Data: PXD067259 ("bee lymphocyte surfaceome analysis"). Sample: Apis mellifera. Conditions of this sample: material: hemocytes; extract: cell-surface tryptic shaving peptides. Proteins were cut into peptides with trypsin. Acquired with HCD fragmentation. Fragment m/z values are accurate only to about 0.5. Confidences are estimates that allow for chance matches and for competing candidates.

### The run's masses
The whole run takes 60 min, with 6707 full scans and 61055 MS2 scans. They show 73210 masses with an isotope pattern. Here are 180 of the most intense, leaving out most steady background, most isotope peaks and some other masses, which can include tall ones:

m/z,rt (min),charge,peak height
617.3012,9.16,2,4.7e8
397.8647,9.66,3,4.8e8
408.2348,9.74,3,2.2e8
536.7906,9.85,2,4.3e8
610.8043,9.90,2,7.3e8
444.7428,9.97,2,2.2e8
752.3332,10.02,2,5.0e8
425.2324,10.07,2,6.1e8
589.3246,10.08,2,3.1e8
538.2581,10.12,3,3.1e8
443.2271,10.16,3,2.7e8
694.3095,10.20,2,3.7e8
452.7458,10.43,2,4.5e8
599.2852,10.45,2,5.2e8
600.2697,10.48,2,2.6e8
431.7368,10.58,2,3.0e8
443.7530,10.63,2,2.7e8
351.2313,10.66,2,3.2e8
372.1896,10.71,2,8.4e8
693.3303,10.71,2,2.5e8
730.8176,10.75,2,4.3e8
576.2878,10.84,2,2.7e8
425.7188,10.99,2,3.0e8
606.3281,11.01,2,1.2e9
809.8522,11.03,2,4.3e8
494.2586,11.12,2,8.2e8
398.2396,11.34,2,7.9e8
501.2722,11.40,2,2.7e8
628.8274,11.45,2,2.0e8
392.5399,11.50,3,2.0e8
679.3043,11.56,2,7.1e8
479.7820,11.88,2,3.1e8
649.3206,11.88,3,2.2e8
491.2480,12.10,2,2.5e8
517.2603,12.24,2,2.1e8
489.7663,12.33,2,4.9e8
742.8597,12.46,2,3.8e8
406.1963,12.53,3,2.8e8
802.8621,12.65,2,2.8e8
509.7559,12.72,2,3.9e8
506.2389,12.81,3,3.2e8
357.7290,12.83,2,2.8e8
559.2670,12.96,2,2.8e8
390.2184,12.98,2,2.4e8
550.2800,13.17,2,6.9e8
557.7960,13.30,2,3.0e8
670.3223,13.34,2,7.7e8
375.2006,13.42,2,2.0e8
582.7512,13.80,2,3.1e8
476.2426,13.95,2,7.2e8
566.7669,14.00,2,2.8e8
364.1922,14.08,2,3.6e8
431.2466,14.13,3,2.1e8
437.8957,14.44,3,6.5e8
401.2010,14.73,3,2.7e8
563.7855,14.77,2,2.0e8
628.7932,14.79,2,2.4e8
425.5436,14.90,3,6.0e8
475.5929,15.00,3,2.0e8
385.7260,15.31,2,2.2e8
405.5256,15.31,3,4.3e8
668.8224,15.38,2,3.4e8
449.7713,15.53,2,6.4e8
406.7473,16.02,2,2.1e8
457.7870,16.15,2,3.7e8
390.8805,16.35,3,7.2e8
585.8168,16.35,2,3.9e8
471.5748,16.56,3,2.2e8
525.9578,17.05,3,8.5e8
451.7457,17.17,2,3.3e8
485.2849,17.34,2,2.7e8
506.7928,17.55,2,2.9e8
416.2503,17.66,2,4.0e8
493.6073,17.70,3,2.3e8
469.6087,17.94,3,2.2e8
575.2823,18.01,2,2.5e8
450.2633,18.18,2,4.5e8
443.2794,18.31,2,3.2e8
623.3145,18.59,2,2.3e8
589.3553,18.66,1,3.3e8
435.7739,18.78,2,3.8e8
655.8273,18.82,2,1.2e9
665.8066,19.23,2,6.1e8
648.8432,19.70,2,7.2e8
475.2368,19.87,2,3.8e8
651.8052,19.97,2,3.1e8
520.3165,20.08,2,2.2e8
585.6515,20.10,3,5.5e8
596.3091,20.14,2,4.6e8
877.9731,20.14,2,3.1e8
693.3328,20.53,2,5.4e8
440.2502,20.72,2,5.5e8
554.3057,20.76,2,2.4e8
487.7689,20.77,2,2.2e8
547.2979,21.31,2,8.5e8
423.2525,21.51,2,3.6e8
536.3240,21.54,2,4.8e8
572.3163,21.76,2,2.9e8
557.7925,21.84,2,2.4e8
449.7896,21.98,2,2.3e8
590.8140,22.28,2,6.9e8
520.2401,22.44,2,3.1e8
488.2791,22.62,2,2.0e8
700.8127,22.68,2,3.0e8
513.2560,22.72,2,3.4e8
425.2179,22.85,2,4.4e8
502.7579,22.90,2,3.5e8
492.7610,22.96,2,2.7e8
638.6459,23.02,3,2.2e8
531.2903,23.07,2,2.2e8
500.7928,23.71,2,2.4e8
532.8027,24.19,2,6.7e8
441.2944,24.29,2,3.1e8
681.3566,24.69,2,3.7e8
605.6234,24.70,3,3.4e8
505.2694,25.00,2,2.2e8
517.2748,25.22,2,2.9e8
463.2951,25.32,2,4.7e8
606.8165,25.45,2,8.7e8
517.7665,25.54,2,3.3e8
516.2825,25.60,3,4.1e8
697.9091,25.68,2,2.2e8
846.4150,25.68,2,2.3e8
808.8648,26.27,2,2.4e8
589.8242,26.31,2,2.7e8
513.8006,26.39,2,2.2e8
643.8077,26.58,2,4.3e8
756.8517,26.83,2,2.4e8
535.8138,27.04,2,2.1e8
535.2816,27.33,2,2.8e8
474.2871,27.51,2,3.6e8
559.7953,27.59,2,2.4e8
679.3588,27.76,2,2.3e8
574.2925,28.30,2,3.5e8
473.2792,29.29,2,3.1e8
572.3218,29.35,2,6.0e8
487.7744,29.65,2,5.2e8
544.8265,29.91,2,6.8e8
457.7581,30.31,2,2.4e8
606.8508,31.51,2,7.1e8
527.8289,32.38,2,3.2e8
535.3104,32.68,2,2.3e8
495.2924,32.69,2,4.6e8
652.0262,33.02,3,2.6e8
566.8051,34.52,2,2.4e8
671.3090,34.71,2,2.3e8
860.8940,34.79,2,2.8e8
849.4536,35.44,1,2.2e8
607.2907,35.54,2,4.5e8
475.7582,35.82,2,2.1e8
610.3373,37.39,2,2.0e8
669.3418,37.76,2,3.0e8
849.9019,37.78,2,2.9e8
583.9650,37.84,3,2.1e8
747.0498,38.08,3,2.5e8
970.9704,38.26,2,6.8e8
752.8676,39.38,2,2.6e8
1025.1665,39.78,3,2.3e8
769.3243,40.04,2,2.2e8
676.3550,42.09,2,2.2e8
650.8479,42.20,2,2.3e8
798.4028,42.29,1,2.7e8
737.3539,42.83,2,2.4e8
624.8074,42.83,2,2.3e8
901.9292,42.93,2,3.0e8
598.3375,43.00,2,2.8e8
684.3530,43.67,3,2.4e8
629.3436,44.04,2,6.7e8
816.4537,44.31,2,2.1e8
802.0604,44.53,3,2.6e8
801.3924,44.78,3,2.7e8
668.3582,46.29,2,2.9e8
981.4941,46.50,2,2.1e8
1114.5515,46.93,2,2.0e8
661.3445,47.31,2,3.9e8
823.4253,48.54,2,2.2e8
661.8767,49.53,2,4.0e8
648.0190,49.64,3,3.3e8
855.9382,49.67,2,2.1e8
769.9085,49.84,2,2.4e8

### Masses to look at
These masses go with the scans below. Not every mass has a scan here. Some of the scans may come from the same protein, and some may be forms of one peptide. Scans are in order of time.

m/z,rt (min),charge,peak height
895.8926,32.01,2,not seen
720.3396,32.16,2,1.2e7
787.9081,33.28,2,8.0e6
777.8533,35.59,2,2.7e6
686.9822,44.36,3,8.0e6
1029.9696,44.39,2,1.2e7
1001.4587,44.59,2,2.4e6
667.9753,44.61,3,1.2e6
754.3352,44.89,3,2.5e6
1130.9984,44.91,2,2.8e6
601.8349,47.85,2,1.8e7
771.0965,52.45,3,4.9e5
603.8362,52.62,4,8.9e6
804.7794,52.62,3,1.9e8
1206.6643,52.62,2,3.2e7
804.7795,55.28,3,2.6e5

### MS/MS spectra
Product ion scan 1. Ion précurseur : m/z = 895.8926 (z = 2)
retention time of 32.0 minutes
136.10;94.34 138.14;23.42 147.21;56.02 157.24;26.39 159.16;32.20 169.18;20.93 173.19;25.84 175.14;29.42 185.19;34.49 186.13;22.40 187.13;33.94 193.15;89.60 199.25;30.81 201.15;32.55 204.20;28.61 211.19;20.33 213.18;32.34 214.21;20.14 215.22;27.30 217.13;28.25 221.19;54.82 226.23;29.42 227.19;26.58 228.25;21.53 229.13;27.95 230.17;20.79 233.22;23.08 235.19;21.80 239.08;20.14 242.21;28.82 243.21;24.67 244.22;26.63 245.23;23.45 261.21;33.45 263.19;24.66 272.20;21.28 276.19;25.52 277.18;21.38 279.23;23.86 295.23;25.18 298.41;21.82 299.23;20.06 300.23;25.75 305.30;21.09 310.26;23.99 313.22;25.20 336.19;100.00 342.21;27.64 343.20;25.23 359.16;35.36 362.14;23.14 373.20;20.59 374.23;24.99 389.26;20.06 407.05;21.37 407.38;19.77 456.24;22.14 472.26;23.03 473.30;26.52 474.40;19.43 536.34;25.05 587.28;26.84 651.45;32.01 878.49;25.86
What each peak is: y1 147.21, y2 276.19, y4 536.34, y5 651.45, b2 221.19, b3 336.19, b4 407.05, b8 878.49, a2 193.15, y3 or b4-H2O 389.26, immonium Y 136.10
Peptide: GYDALNDEYVDM[Oxidation]IEK
Assignment confidence: very strong, 99%
Source protein: Heat shock protein 60A (409384, A0A7M7R753)

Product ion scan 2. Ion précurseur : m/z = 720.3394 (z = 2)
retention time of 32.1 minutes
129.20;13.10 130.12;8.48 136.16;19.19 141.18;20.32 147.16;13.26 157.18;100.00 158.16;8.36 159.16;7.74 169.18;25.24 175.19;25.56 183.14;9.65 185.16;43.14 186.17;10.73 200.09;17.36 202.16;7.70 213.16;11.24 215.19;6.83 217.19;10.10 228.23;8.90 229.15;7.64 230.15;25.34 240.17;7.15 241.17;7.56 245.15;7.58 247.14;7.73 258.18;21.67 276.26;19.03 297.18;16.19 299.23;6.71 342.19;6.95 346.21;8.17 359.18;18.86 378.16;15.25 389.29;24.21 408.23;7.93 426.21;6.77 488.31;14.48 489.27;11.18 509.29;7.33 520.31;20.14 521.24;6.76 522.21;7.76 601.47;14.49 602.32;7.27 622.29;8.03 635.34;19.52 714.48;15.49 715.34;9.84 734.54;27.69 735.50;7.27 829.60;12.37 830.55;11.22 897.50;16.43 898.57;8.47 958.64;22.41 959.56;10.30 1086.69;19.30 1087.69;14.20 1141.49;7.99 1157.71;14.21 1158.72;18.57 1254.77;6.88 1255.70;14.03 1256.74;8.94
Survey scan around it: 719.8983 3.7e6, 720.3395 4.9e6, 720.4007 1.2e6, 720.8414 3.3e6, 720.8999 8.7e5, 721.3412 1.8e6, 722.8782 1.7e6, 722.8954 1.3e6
What each peak is: y1 147.16, y2 276.26, y3 389.29, y4 520.31, y5 635.34, y6 734.54, y7 897.50, y9 1141.49, y10 1255.70, b2 185.16, b3 299.23, y1-H2O 129.20, y2-H2O 258.18, a2 157.18, immonium Y 136.16, y4 13C 521.24, y6 13C 735.50, y7 13C 898.57, y10 13C 1256.74
Peptide: ALNDEYVDMIEK
Assignment confidence: very strong, 99%
Source protein: Heat shock protein 60A (409384, A0A7M7R753)

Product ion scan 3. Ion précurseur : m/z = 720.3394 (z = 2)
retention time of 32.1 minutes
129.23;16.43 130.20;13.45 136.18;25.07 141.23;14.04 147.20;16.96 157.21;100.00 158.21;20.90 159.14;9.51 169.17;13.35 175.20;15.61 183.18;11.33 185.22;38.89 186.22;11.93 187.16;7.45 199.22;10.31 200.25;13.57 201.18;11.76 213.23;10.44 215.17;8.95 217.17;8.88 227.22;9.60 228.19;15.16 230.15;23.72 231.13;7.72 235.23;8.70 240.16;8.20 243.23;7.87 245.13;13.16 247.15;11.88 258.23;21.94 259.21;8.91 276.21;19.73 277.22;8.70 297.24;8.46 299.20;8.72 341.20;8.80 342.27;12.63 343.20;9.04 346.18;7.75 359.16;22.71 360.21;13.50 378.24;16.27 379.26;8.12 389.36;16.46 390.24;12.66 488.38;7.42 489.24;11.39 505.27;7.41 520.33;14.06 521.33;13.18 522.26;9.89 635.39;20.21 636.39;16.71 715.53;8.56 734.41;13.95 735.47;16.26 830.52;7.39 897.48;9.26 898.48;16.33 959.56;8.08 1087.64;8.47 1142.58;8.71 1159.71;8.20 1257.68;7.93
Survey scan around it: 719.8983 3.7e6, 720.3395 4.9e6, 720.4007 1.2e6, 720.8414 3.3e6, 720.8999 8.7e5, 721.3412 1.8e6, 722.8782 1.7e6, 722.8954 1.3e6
The same precursor as scan 2 and at about the same time. The peaks in common include scan 2's b3, y1, y2, y3, y4, y5, y6 and y7.
What each peak is: y1 147.20, y2 276.21, y3 389.36, y4 520.33, y5 635.39, y6 734.41, y7 897.48, b2 185.22, b3 299.20, y1-H2O 129.23, y2-H2O 258.23, a2 157.21, immonium Y 136.18
Peptide: ALNDEYVDMIEK
Assignment confidence: very strong, 99%
Source protein: Heat shock protein 60A (409384, A0A7M7R753)

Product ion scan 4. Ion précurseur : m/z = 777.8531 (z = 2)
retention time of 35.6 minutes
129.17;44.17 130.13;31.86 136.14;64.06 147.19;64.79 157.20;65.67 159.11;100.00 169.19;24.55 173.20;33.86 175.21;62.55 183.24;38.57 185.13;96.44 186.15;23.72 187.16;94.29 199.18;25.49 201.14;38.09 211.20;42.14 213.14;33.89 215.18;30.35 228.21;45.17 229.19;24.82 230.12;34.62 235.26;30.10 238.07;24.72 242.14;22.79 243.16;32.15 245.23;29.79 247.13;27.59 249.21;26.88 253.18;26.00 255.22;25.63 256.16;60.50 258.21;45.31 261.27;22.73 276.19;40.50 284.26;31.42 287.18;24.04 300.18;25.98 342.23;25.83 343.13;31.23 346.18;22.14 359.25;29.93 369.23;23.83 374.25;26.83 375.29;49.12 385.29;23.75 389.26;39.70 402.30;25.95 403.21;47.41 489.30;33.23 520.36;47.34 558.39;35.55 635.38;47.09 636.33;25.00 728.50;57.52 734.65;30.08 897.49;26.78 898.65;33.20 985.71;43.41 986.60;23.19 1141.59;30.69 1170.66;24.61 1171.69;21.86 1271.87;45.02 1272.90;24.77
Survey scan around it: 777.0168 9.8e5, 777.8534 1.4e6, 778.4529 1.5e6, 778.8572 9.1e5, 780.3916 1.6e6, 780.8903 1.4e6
Against scan 2, the neutral mass is about 115.03 Da heavier. Recurring here: scan 2's y1, y2, y3, y4, y5, y7 and y9. Shifted by that mass: that scan's b2 to 300.18 (b3 here).
What each peak is: y1 147.19, y2 276.19, y3 389.26, y4 520.36, y5 635.38, y7 897.49, y9 1141.59, b2 187.16, b3 300.18, y1-H2O 129.17, b2-H2O 169.19, a2 159.11, immonium Y 136.14, y5 13C 636.33
Peptide: DALNDEYVDMIEK
Assignment confidence: very strong, 99%
Source protein: Heat shock protein 60A (409384, A0A7M7R753)

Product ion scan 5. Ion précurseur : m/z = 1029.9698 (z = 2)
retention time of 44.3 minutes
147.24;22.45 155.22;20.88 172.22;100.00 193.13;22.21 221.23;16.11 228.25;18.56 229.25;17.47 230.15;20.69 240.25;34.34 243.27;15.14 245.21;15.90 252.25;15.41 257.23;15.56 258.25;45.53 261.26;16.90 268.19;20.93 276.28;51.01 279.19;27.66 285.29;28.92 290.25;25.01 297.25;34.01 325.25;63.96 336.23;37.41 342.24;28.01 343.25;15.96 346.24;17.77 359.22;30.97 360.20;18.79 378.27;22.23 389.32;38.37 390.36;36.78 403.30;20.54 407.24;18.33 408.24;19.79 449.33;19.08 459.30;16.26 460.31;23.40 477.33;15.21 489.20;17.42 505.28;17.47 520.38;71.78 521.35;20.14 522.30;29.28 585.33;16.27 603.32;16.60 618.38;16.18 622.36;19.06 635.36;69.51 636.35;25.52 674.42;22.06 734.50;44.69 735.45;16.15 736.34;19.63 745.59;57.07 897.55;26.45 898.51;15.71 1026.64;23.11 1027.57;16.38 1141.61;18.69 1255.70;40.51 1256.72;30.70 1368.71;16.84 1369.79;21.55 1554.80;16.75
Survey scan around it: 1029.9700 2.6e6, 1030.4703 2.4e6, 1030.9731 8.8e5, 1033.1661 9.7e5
Against scan 4, this peptide measures about 504.23 Da heavier. Shared peaks include scan 4's y1, y2, y3, y4, y5, y7 and y9.
What each peak is: y1 147.24, y2 276.28, y3 389.32, y4 520.38, y5 635.36, y6 734.50, y7 897.55, y8 1026.64, y9 1141.61, y10 1255.70, y11 1368.71, y13 1554.80, b2 172.22, b3 285.29, b4 342.24, b5 505.28, y2-H2O 258.25, y5-NH3 618.38, b2-NH3 155.22, b3-NH3 268.19, b4-NH3 325.25, b6-NH3 603.32, b7-NH3 674.42, a3 257.23, a5 477.33, y4 13C 521.35, y5 13C 636.35, y6 13C 735.45, y7 13C 898.51, y8 13C 1027.57, y10 13C 1256.72
Peptide: GNLGYDALNDEYVDMIEK
Assignment confidence: very strong, 99%
Source protein: Heat shock protein 60A (409384, A0A7M7R753)

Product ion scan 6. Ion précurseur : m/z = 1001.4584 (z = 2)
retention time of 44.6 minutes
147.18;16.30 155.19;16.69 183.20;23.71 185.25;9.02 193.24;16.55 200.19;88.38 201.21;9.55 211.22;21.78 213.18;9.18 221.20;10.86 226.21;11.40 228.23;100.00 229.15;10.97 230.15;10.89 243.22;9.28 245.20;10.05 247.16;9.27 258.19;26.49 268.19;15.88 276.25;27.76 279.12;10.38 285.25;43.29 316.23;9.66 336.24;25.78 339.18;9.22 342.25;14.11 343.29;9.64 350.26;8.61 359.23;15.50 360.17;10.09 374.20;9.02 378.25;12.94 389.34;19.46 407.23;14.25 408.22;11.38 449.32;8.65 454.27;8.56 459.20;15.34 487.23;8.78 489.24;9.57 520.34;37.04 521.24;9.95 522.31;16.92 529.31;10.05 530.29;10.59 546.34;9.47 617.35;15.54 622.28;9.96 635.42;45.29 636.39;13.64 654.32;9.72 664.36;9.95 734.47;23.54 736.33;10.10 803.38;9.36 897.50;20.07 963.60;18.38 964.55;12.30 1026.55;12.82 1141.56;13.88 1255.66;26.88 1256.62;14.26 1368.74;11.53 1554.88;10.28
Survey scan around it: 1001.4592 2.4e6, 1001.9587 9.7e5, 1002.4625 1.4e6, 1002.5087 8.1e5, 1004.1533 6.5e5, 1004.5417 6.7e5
Against scan 5, the neutral mass is about 57.02 Da lighter. The peaks in common include scan 5's y5, y6, y7, y8, y9, y10, y11 and y13. Shifted by that mass: that scan's b3 to 228.23 (b2 here), b4 to 285.25 (b3 here).
What each peak is: y1 147.18, y2 276.25, y3 389.34, y4 520.34, y5 635.42, y6 734.47, y7 897.50, y8 1026.55, y9 1141.56, y10 1255.66, y11 1368.74, y13 1554.88, b2 228.23, b3 285.25, y2-H2O 258.19, b2-NH3 211.22, b3-NH3 268.19, b5-NH3 546.34, a2 200.19, b6-NH3 or y5-H2O 617.35, y4 13C 521.24, y5 13C 636.39, y10 13C 1256.62
Peptide: NLGYDALNDEYVDMIEK
Assignment confidence: very strong, 99%
Source protein: Heat shock protein 60A (409384, A0A7M7R753)

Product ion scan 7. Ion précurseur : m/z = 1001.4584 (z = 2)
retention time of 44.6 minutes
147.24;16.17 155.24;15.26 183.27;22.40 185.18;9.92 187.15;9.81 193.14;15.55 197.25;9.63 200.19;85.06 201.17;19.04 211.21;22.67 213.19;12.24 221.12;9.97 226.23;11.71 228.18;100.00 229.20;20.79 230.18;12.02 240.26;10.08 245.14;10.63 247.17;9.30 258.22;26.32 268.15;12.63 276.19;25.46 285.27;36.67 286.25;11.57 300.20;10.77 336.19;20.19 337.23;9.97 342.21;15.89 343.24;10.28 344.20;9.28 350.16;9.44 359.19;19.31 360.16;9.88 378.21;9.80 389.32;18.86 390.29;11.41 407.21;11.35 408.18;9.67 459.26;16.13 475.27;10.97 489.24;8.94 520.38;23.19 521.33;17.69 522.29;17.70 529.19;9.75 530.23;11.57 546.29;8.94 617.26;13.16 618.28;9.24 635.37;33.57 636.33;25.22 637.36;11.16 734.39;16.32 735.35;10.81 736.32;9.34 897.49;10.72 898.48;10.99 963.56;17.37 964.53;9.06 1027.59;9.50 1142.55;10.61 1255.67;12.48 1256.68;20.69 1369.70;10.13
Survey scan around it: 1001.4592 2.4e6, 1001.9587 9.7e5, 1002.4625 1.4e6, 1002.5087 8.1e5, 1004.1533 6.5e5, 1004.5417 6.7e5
The same precursor as scan 6 and at about the same time. The peaks in common include scan 6's y1, y2, y3, y4, y5, y6, y7 and y10.
What each peak is: y1 147.24, y2 276.19, y3 389.32, y4 520.38, y5 635.37, y6 734.39, y7 897.49, y10 1255.67, b2 228.18, b3 285.27, y2-H2O 258.22, b2-NH3 211.21, b3-NH3 268.15, b5-NH3 546.29, a2 200.19, b6-NH3 or y5-H2O 617.26
Peptide: NLGYDALNDEYVDMIEK
Assignment confidence: very strong, 99%
Source protein: Heat shock protein 60A (409384, A0A7M7R753)

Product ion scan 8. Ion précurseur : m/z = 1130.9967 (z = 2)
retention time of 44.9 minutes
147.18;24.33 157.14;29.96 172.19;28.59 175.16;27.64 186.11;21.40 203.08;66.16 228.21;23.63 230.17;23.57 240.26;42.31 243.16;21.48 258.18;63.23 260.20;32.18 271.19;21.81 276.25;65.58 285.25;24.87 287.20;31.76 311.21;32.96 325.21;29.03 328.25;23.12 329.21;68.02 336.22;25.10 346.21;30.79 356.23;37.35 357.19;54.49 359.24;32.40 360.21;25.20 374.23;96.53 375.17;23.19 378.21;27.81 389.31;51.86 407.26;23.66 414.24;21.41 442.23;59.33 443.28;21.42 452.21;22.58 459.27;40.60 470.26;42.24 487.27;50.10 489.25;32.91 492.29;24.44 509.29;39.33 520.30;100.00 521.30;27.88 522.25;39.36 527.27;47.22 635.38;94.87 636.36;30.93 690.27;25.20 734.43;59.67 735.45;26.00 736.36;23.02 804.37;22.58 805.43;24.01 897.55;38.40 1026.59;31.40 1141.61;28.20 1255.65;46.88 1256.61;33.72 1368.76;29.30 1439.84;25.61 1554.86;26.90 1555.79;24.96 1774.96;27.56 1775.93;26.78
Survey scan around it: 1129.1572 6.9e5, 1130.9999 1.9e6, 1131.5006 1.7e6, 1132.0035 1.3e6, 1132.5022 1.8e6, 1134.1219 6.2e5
Against scan 5, this peptide measures about 202.05 Da heavier. The peaks in common include that scan's y5, y6, y7, y8, y9, y10, y11 and y13. Moved by the same mass: scan 5's b2 to 374.23 (b4 here), b3 to 487.27 (b5 here).
What each peak is: y1 147.18, y2 276.25, y3 389.31, y4 520.30, y5 635.38, y6 734.43, y7 897.55, y8 1026.59, y9 1141.61, y10 1255.65, y11 1368.76, y12 1439.84, y13 1554.86, y15 1774.96, b2 203.08, b3 260.20, b4 374.23, b5 487.27, y2-H2O 258.18, b2-NH3 186.11, b3-NH3 243.16, b4-H2O 356.23, b4-NH3 357.19, b5-NH3 470.26, b6-NH3 527.27, b7-NH3 690.27, b8-H2O 804.37, b8-NH3 805.43, a2 175.16, a4 346.21, a5 459.27, b4 13C 375.17, y4 13C 521.30, y5 13C 636.36, y6 13C 735.45, y10 13C 1256.61, y13 13C 1555.79, y15 13C 1775.93
Peptide: SDGNLGYDALNDEYVDMIEK
Assignment confidence: very strong, 99%
Source protein: Heat shock protein 60A (409384, A0A7M7R753)

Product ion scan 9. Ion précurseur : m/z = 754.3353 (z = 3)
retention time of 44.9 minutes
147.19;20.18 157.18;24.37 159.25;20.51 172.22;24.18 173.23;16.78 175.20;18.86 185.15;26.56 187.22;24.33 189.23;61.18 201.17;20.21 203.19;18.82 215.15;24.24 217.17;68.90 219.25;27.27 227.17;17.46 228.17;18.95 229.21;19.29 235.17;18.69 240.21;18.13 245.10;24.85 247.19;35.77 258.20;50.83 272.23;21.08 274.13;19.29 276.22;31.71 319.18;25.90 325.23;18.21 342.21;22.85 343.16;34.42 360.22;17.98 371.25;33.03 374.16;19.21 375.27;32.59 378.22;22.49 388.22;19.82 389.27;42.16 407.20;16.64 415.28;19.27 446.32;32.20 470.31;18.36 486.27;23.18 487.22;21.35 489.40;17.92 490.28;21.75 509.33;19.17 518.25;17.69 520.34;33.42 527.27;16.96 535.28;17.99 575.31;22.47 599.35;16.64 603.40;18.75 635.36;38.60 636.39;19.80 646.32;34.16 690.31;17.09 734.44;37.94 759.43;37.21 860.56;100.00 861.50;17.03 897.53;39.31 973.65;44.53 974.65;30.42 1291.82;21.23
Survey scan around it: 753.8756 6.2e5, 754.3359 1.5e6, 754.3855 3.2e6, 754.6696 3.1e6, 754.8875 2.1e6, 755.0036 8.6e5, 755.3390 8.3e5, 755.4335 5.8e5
The same neutral mass as scan 8, in a different charge state and at about the same time. Recurring here: that scan's b4, y1, y2, y3, y4, y5, y6 and y7.
What each peak is: y1 147.19, y2 276.22, y3 389.27, y4 520.34, y5 635.36, y6 734.44, y7 897.53, b2 203.19, b4 374.16, y2-H2O 258.20, y3-H2O 371.25, b2-H2O 185.15, b5-NH3 470.31, b6-NH3 527.27, b7-NH3 690.31, a2 175.20, y5 13C 636.39
Peptide: SDGNLGYDALNDEYVDMIEK
Assignment confidence: very strong, 99%
Source protein: Heat shock protein 60A (409384, A0A7M7R753)

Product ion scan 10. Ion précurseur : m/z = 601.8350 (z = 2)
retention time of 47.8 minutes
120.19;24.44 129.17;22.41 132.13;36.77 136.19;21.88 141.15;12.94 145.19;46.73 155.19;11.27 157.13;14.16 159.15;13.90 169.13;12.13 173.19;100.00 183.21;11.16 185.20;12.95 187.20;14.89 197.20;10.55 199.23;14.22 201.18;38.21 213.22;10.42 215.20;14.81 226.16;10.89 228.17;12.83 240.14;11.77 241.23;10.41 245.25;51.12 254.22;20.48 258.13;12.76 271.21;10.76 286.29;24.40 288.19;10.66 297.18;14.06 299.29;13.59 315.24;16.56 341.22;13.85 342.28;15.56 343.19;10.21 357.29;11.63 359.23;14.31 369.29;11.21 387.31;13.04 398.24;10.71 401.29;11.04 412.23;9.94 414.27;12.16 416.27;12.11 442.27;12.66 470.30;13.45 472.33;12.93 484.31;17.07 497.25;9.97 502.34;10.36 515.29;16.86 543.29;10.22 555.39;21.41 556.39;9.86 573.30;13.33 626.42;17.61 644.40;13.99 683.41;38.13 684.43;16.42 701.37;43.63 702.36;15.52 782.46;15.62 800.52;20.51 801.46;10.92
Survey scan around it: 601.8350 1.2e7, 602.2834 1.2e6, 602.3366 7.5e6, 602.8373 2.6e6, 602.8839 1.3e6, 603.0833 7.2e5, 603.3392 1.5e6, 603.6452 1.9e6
What each peak is: y1 132.13, y2 245.25, b2 173.19, b3 286.29, b4 387.31, b6 573.30, b7 644.40, b9 800.52, b2-H2O 155.19, b4-H2O 369.29, b5-H2O 484.31, b7-H2O 626.42, b8-H2O 683.41, b9-H2O 782.46, a2 145.19, b5 or y5 502.34, b8 or y8 701.37, b8-H2O 13C 684.43, b9 13C 801.46
Peptide: TALTDAAGVASLL
Assignment confidence: very strong, 98%
Source protein: Heat shock protein 60A (409384, A0A7M7R753)

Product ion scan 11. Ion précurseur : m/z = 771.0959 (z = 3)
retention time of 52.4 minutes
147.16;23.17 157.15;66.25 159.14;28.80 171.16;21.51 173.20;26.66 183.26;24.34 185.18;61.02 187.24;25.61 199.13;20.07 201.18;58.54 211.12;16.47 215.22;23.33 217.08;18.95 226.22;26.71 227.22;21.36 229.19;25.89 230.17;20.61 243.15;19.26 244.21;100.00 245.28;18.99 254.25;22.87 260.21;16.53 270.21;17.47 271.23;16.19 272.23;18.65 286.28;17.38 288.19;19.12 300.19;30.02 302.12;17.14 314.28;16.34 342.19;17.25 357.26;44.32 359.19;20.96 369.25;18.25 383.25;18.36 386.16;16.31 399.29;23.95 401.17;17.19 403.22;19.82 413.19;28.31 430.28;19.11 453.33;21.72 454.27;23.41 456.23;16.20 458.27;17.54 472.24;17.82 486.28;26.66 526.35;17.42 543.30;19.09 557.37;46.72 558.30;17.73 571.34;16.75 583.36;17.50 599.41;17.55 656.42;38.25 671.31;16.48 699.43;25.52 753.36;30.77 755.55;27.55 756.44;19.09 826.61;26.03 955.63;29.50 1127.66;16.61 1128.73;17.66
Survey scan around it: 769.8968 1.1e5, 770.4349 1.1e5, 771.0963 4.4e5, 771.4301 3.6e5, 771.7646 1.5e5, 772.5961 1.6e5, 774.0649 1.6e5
What each peak is: y1 147.16, y2 244.21, y3 357.26, y4 486.28, y5 557.37, y6 656.42, y7 755.55, y8 826.61, y9 955.63, y11 1127.66, b2 185.18, b3 286.28, b4 401.17, b4²⁺ 201.18, b5 472.24, b6 543.30, b8 699.43, y2-H2O 226.22, b4-H2O 383.25, b5-H2O 454.27, a2 157.15, y5 13C 558.30
Peptide: ALTDAAGVASLLTTAEAVVAELPK
Assignment confidence: very strong, 99%
Source protein: Heat shock protein 60A (409384, A0A7M7R753)

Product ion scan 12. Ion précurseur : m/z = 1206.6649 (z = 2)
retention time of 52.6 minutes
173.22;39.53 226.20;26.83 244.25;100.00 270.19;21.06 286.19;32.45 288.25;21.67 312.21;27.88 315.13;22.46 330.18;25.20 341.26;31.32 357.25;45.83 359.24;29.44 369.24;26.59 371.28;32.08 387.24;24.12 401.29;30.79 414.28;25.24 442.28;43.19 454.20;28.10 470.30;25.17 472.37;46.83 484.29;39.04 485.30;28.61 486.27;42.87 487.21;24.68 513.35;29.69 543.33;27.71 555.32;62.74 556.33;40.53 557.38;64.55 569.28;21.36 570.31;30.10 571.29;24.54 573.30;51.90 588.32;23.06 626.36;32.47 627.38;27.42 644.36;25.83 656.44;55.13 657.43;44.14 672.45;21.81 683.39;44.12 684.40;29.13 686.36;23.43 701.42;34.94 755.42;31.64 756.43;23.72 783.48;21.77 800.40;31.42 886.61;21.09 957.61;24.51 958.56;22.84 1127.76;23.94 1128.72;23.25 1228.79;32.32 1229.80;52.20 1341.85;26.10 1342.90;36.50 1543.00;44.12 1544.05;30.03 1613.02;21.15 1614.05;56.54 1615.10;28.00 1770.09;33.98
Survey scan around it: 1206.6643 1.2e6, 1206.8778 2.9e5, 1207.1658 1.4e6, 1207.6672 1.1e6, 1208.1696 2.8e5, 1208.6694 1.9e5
Compared with scan 11, this peptide measures about 101.05 Da heavier. Recurring here: scan 11's y2, y3, y4, y5, y6, y7 and y11. Moved by the same mass: that scan's b2 to 286.19 (b3 here), b3 to 387.24 (b4 here), b5 to 573.30 (b6 here), b6 to 644.36 (b7 here), b8 to 800.40 (b9 here).
What each peak is: y2 244.25, y3 357.25, y4 486.27, y5 557.38, y6 656.44, y7 755.42, y11 1127.76, y12 1228.79, y13 1341.85, y16 1613.02, b2 173.22, b3 286.19, b4 387.24, b6 573.30, b7 644.36, b8 701.42, b9 800.40, b11 958.56, y2-H2O 226.20, b4-H2O 369.24, b5-H2O 484.29, b6-H2O 555.32, b7-H2O 626.36, b8-H2O 683.39, b9-NH3 783.48, a4 359.24
Peptide: TALTDAAGVASLLTTAEAVVAELPK
Assignment confidence: very strong, 99%
Source protein: Heat shock protein 60A (409384, A0A7M7R753)

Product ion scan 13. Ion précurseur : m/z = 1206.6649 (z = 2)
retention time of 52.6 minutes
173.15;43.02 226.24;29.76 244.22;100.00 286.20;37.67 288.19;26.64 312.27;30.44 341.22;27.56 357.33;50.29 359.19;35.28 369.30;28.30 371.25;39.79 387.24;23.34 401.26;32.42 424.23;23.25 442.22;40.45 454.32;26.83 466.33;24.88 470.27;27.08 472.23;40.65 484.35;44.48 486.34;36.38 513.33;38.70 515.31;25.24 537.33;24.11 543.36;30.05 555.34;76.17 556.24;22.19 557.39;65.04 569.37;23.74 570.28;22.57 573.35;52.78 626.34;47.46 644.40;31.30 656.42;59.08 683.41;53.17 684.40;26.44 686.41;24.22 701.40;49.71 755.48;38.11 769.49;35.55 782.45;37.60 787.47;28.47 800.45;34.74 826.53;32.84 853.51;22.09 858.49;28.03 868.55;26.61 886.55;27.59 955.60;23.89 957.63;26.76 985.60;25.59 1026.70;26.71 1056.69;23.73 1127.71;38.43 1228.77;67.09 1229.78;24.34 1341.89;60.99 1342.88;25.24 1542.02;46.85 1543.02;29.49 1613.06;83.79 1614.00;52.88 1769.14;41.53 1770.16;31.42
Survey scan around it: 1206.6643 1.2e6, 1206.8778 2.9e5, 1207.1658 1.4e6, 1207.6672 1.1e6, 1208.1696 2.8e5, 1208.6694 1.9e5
The same precursor as scan 12 and at about the same time. The peaks in common include scan 12's y4, y5, y6, y7, y11, y12, y13 and y16.
What each peak is: y2 244.22, y3 357.33, y4 486.34, y5 557.39, y6 656.42, y7 755.48, y8 826.53, y9 955.60, y10 1026.70, y11 1127.71, y12 1228.77, y13 1341.89, y15 1542.02, y16 1613.06, y18 1769.14, b2 173.15, b3 286.20, b4 387.24, b6 573.35, b7 644.40, b8 701.40, b9 800.45, y2-H2O 226.24, b4-H2O 369.30, b5-H2O 484.35, b6-H2O 555.34, b7-H2O 626.34, b8-H2O 683.41, b9-H2O 782.45, b10-H2O 853.51, b6-H2O 13C 556.24, b8-H2O 13C 684.40, y12 13C 1229.78, y13 13C 1342.88, y15 13C 1543.02, y16 13C 1614.00, y18 13C 1770.16
Peptide: TALTDAAGVASLLTTAEAVVAELPK
Assignment confidence: very strong, 99%
Source protein: Heat shock protein 60A (409384, A0A7M7R753)

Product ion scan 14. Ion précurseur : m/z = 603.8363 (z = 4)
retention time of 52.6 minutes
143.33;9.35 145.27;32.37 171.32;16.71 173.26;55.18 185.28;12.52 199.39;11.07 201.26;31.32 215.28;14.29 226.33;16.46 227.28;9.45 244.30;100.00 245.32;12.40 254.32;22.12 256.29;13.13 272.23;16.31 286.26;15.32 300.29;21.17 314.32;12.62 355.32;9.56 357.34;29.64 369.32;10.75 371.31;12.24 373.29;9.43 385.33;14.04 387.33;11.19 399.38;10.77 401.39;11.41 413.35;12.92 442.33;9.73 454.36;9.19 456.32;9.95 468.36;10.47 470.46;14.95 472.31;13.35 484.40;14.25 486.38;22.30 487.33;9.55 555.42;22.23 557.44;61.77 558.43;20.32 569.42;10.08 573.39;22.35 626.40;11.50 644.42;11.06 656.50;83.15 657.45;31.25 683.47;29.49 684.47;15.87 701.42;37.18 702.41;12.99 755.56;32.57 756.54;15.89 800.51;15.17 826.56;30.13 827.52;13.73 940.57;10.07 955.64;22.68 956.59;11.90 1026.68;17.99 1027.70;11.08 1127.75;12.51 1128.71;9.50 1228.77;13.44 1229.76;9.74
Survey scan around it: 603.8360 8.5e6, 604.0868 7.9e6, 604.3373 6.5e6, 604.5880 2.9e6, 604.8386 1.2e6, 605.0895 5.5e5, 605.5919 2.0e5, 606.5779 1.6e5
The same neutral mass as scan 12, in a different charge state and at about the same time. The peaks in common include scan 12's y2, y3, y4, y5, y6, y7, y11 and y12.
What each peak is: y2 244.30, y3 357.34, y4 486.38, y5 557.44, y6 656.50, y7 755.56, y8 826.56, y9 955.64, y10 1026.68, y11 1127.75, y12 1228.77, b2 173.26, b3 286.26, b4 387.33, b6 573.39, b7 644.42, b8 701.42, b9 800.51, y4-H2O 468.36, b4-H2O 369.32, b5-H2O 484.40, b7-H2O 626.40, b8-H2O 683.47, b11-H2O 940.57, a2 145.27, y4 13C 487.33, y5 13C 558.43, y6 13C 657.45, b8-H2O 13C 684.47, b8 13C 702.41, y7 13C 756.54, y8 13C 827.52, y9 13C 956.59, y10 13C 1027.70, y11 13C 1128.71, y12 13C 1229.76
Peptide: TALTDAAGVASLLTTAEAVVAELPK
Assignment confidence: very strong, 99%
Source protein: Heat shock protein 60A (409384, A0A7M7R753)

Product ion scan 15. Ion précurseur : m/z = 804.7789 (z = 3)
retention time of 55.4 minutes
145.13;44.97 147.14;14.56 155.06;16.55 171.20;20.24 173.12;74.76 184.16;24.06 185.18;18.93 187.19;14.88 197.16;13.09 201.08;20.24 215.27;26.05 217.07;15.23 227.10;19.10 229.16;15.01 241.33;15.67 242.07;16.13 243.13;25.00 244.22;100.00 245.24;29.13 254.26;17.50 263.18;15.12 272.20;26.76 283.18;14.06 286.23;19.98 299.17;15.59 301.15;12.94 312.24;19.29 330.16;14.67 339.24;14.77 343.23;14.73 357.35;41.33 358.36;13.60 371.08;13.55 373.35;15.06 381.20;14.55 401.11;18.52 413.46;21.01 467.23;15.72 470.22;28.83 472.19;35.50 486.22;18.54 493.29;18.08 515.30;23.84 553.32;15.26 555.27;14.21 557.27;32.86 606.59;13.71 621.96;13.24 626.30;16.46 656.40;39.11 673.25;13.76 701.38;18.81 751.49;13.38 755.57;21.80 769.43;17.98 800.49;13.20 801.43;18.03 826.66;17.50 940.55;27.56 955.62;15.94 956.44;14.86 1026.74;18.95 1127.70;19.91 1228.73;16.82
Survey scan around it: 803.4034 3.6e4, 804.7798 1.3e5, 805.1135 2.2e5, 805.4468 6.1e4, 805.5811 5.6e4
Same neutral mass as scan 12, in a different charge state, but 3 min later. Recurring here: scan 12's y2, y3, y4, y5, y6, y7, y11 and y12.
What each peak is: y1 147.14, y2 244.22, y3 357.35, y4 486.22, y5 557.27, y6 656.40, y7 755.57, y8 826.66, y9 955.62, y10 1026.74, y11 1127.70, y12 1228.73, b2 173.12, b3 286.23, b8 701.38, b9 800.49, y3-H2O 339.24, b11-H2O 940.55, a2 145.13, y3 13C 358.36
Peptide: TALTDAAGVASLLTTAEAVVAELPK
Assignment confidence: very strong, 99%
Source protein: Heat shock protein 60A (409384, A0A7M7R753)

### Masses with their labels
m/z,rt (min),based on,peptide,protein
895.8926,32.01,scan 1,GYDALNDEYVDM[Oxidation]IEK,Heat shock protein 60A (A0A7M7R753)
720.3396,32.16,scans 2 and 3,ALNDEYVDMIEK,Heat shock protein 60A (A0A7M7R753)
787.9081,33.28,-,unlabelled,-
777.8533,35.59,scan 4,DALNDEYVDMIEK,Heat shock protein 60A (A0A7M7R753)
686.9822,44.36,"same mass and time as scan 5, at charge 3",GNLGYDALNDEYVDMIEK,Heat shock protein 60A (A0A7M7R753)
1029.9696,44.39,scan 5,GNLGYDALNDEYVDMIEK,Heat shock protein 60A (A0A7M7R753)
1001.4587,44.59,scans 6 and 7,NLGYDALNDEYVDMIEK,Heat shock protein 60A (A0A7M7R753)
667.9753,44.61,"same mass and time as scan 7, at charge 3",NLGYDALNDEYVDMIEK,Heat shock protein 60A (A0A7M7R753)
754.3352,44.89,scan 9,SDGNLGYDALNDEYVDMIEK,Heat shock protein 60A (A0A7M7R753)
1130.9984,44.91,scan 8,SDGNLGYDALNDEYVDMIEK,Heat shock protein 60A (A0A7M7R753)
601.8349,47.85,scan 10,TALTDAAGVASLL,Heat shock protein 60A (A0A7M7R753)
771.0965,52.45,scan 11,ALTDAAGVASLLTTAEAVVAELPK,Heat shock protein 60A (A0A7M7R753)
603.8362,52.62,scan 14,TALTDAAGVASLLTTAEAVVAELPK,Heat shock protein 60A (A0A7M7R753)
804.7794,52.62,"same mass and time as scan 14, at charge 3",TALTDAAGVASLLTTAEAVVAELPK,Heat shock protein 60A (A0A7M7R753)
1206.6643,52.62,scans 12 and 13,TALTDAAGVASLLTTAEAVVAELPK,Heat shock protein 60A (A0A7M7R753)
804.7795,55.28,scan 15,TALTDAAGVASLLTTAEAVVAELPK,Heat shock protein 60A (A0A7M7R753)

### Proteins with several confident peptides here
- Scans 1, 2, 3, 4, 5, 6, 7, 8, 9, 10, 11, 12, 13, 14 and 15: 9 peptides of Heat shock protein 60A (409384, A0A7M7R753). These scans cover residues 490-509 and 520-544 of its 570 residues.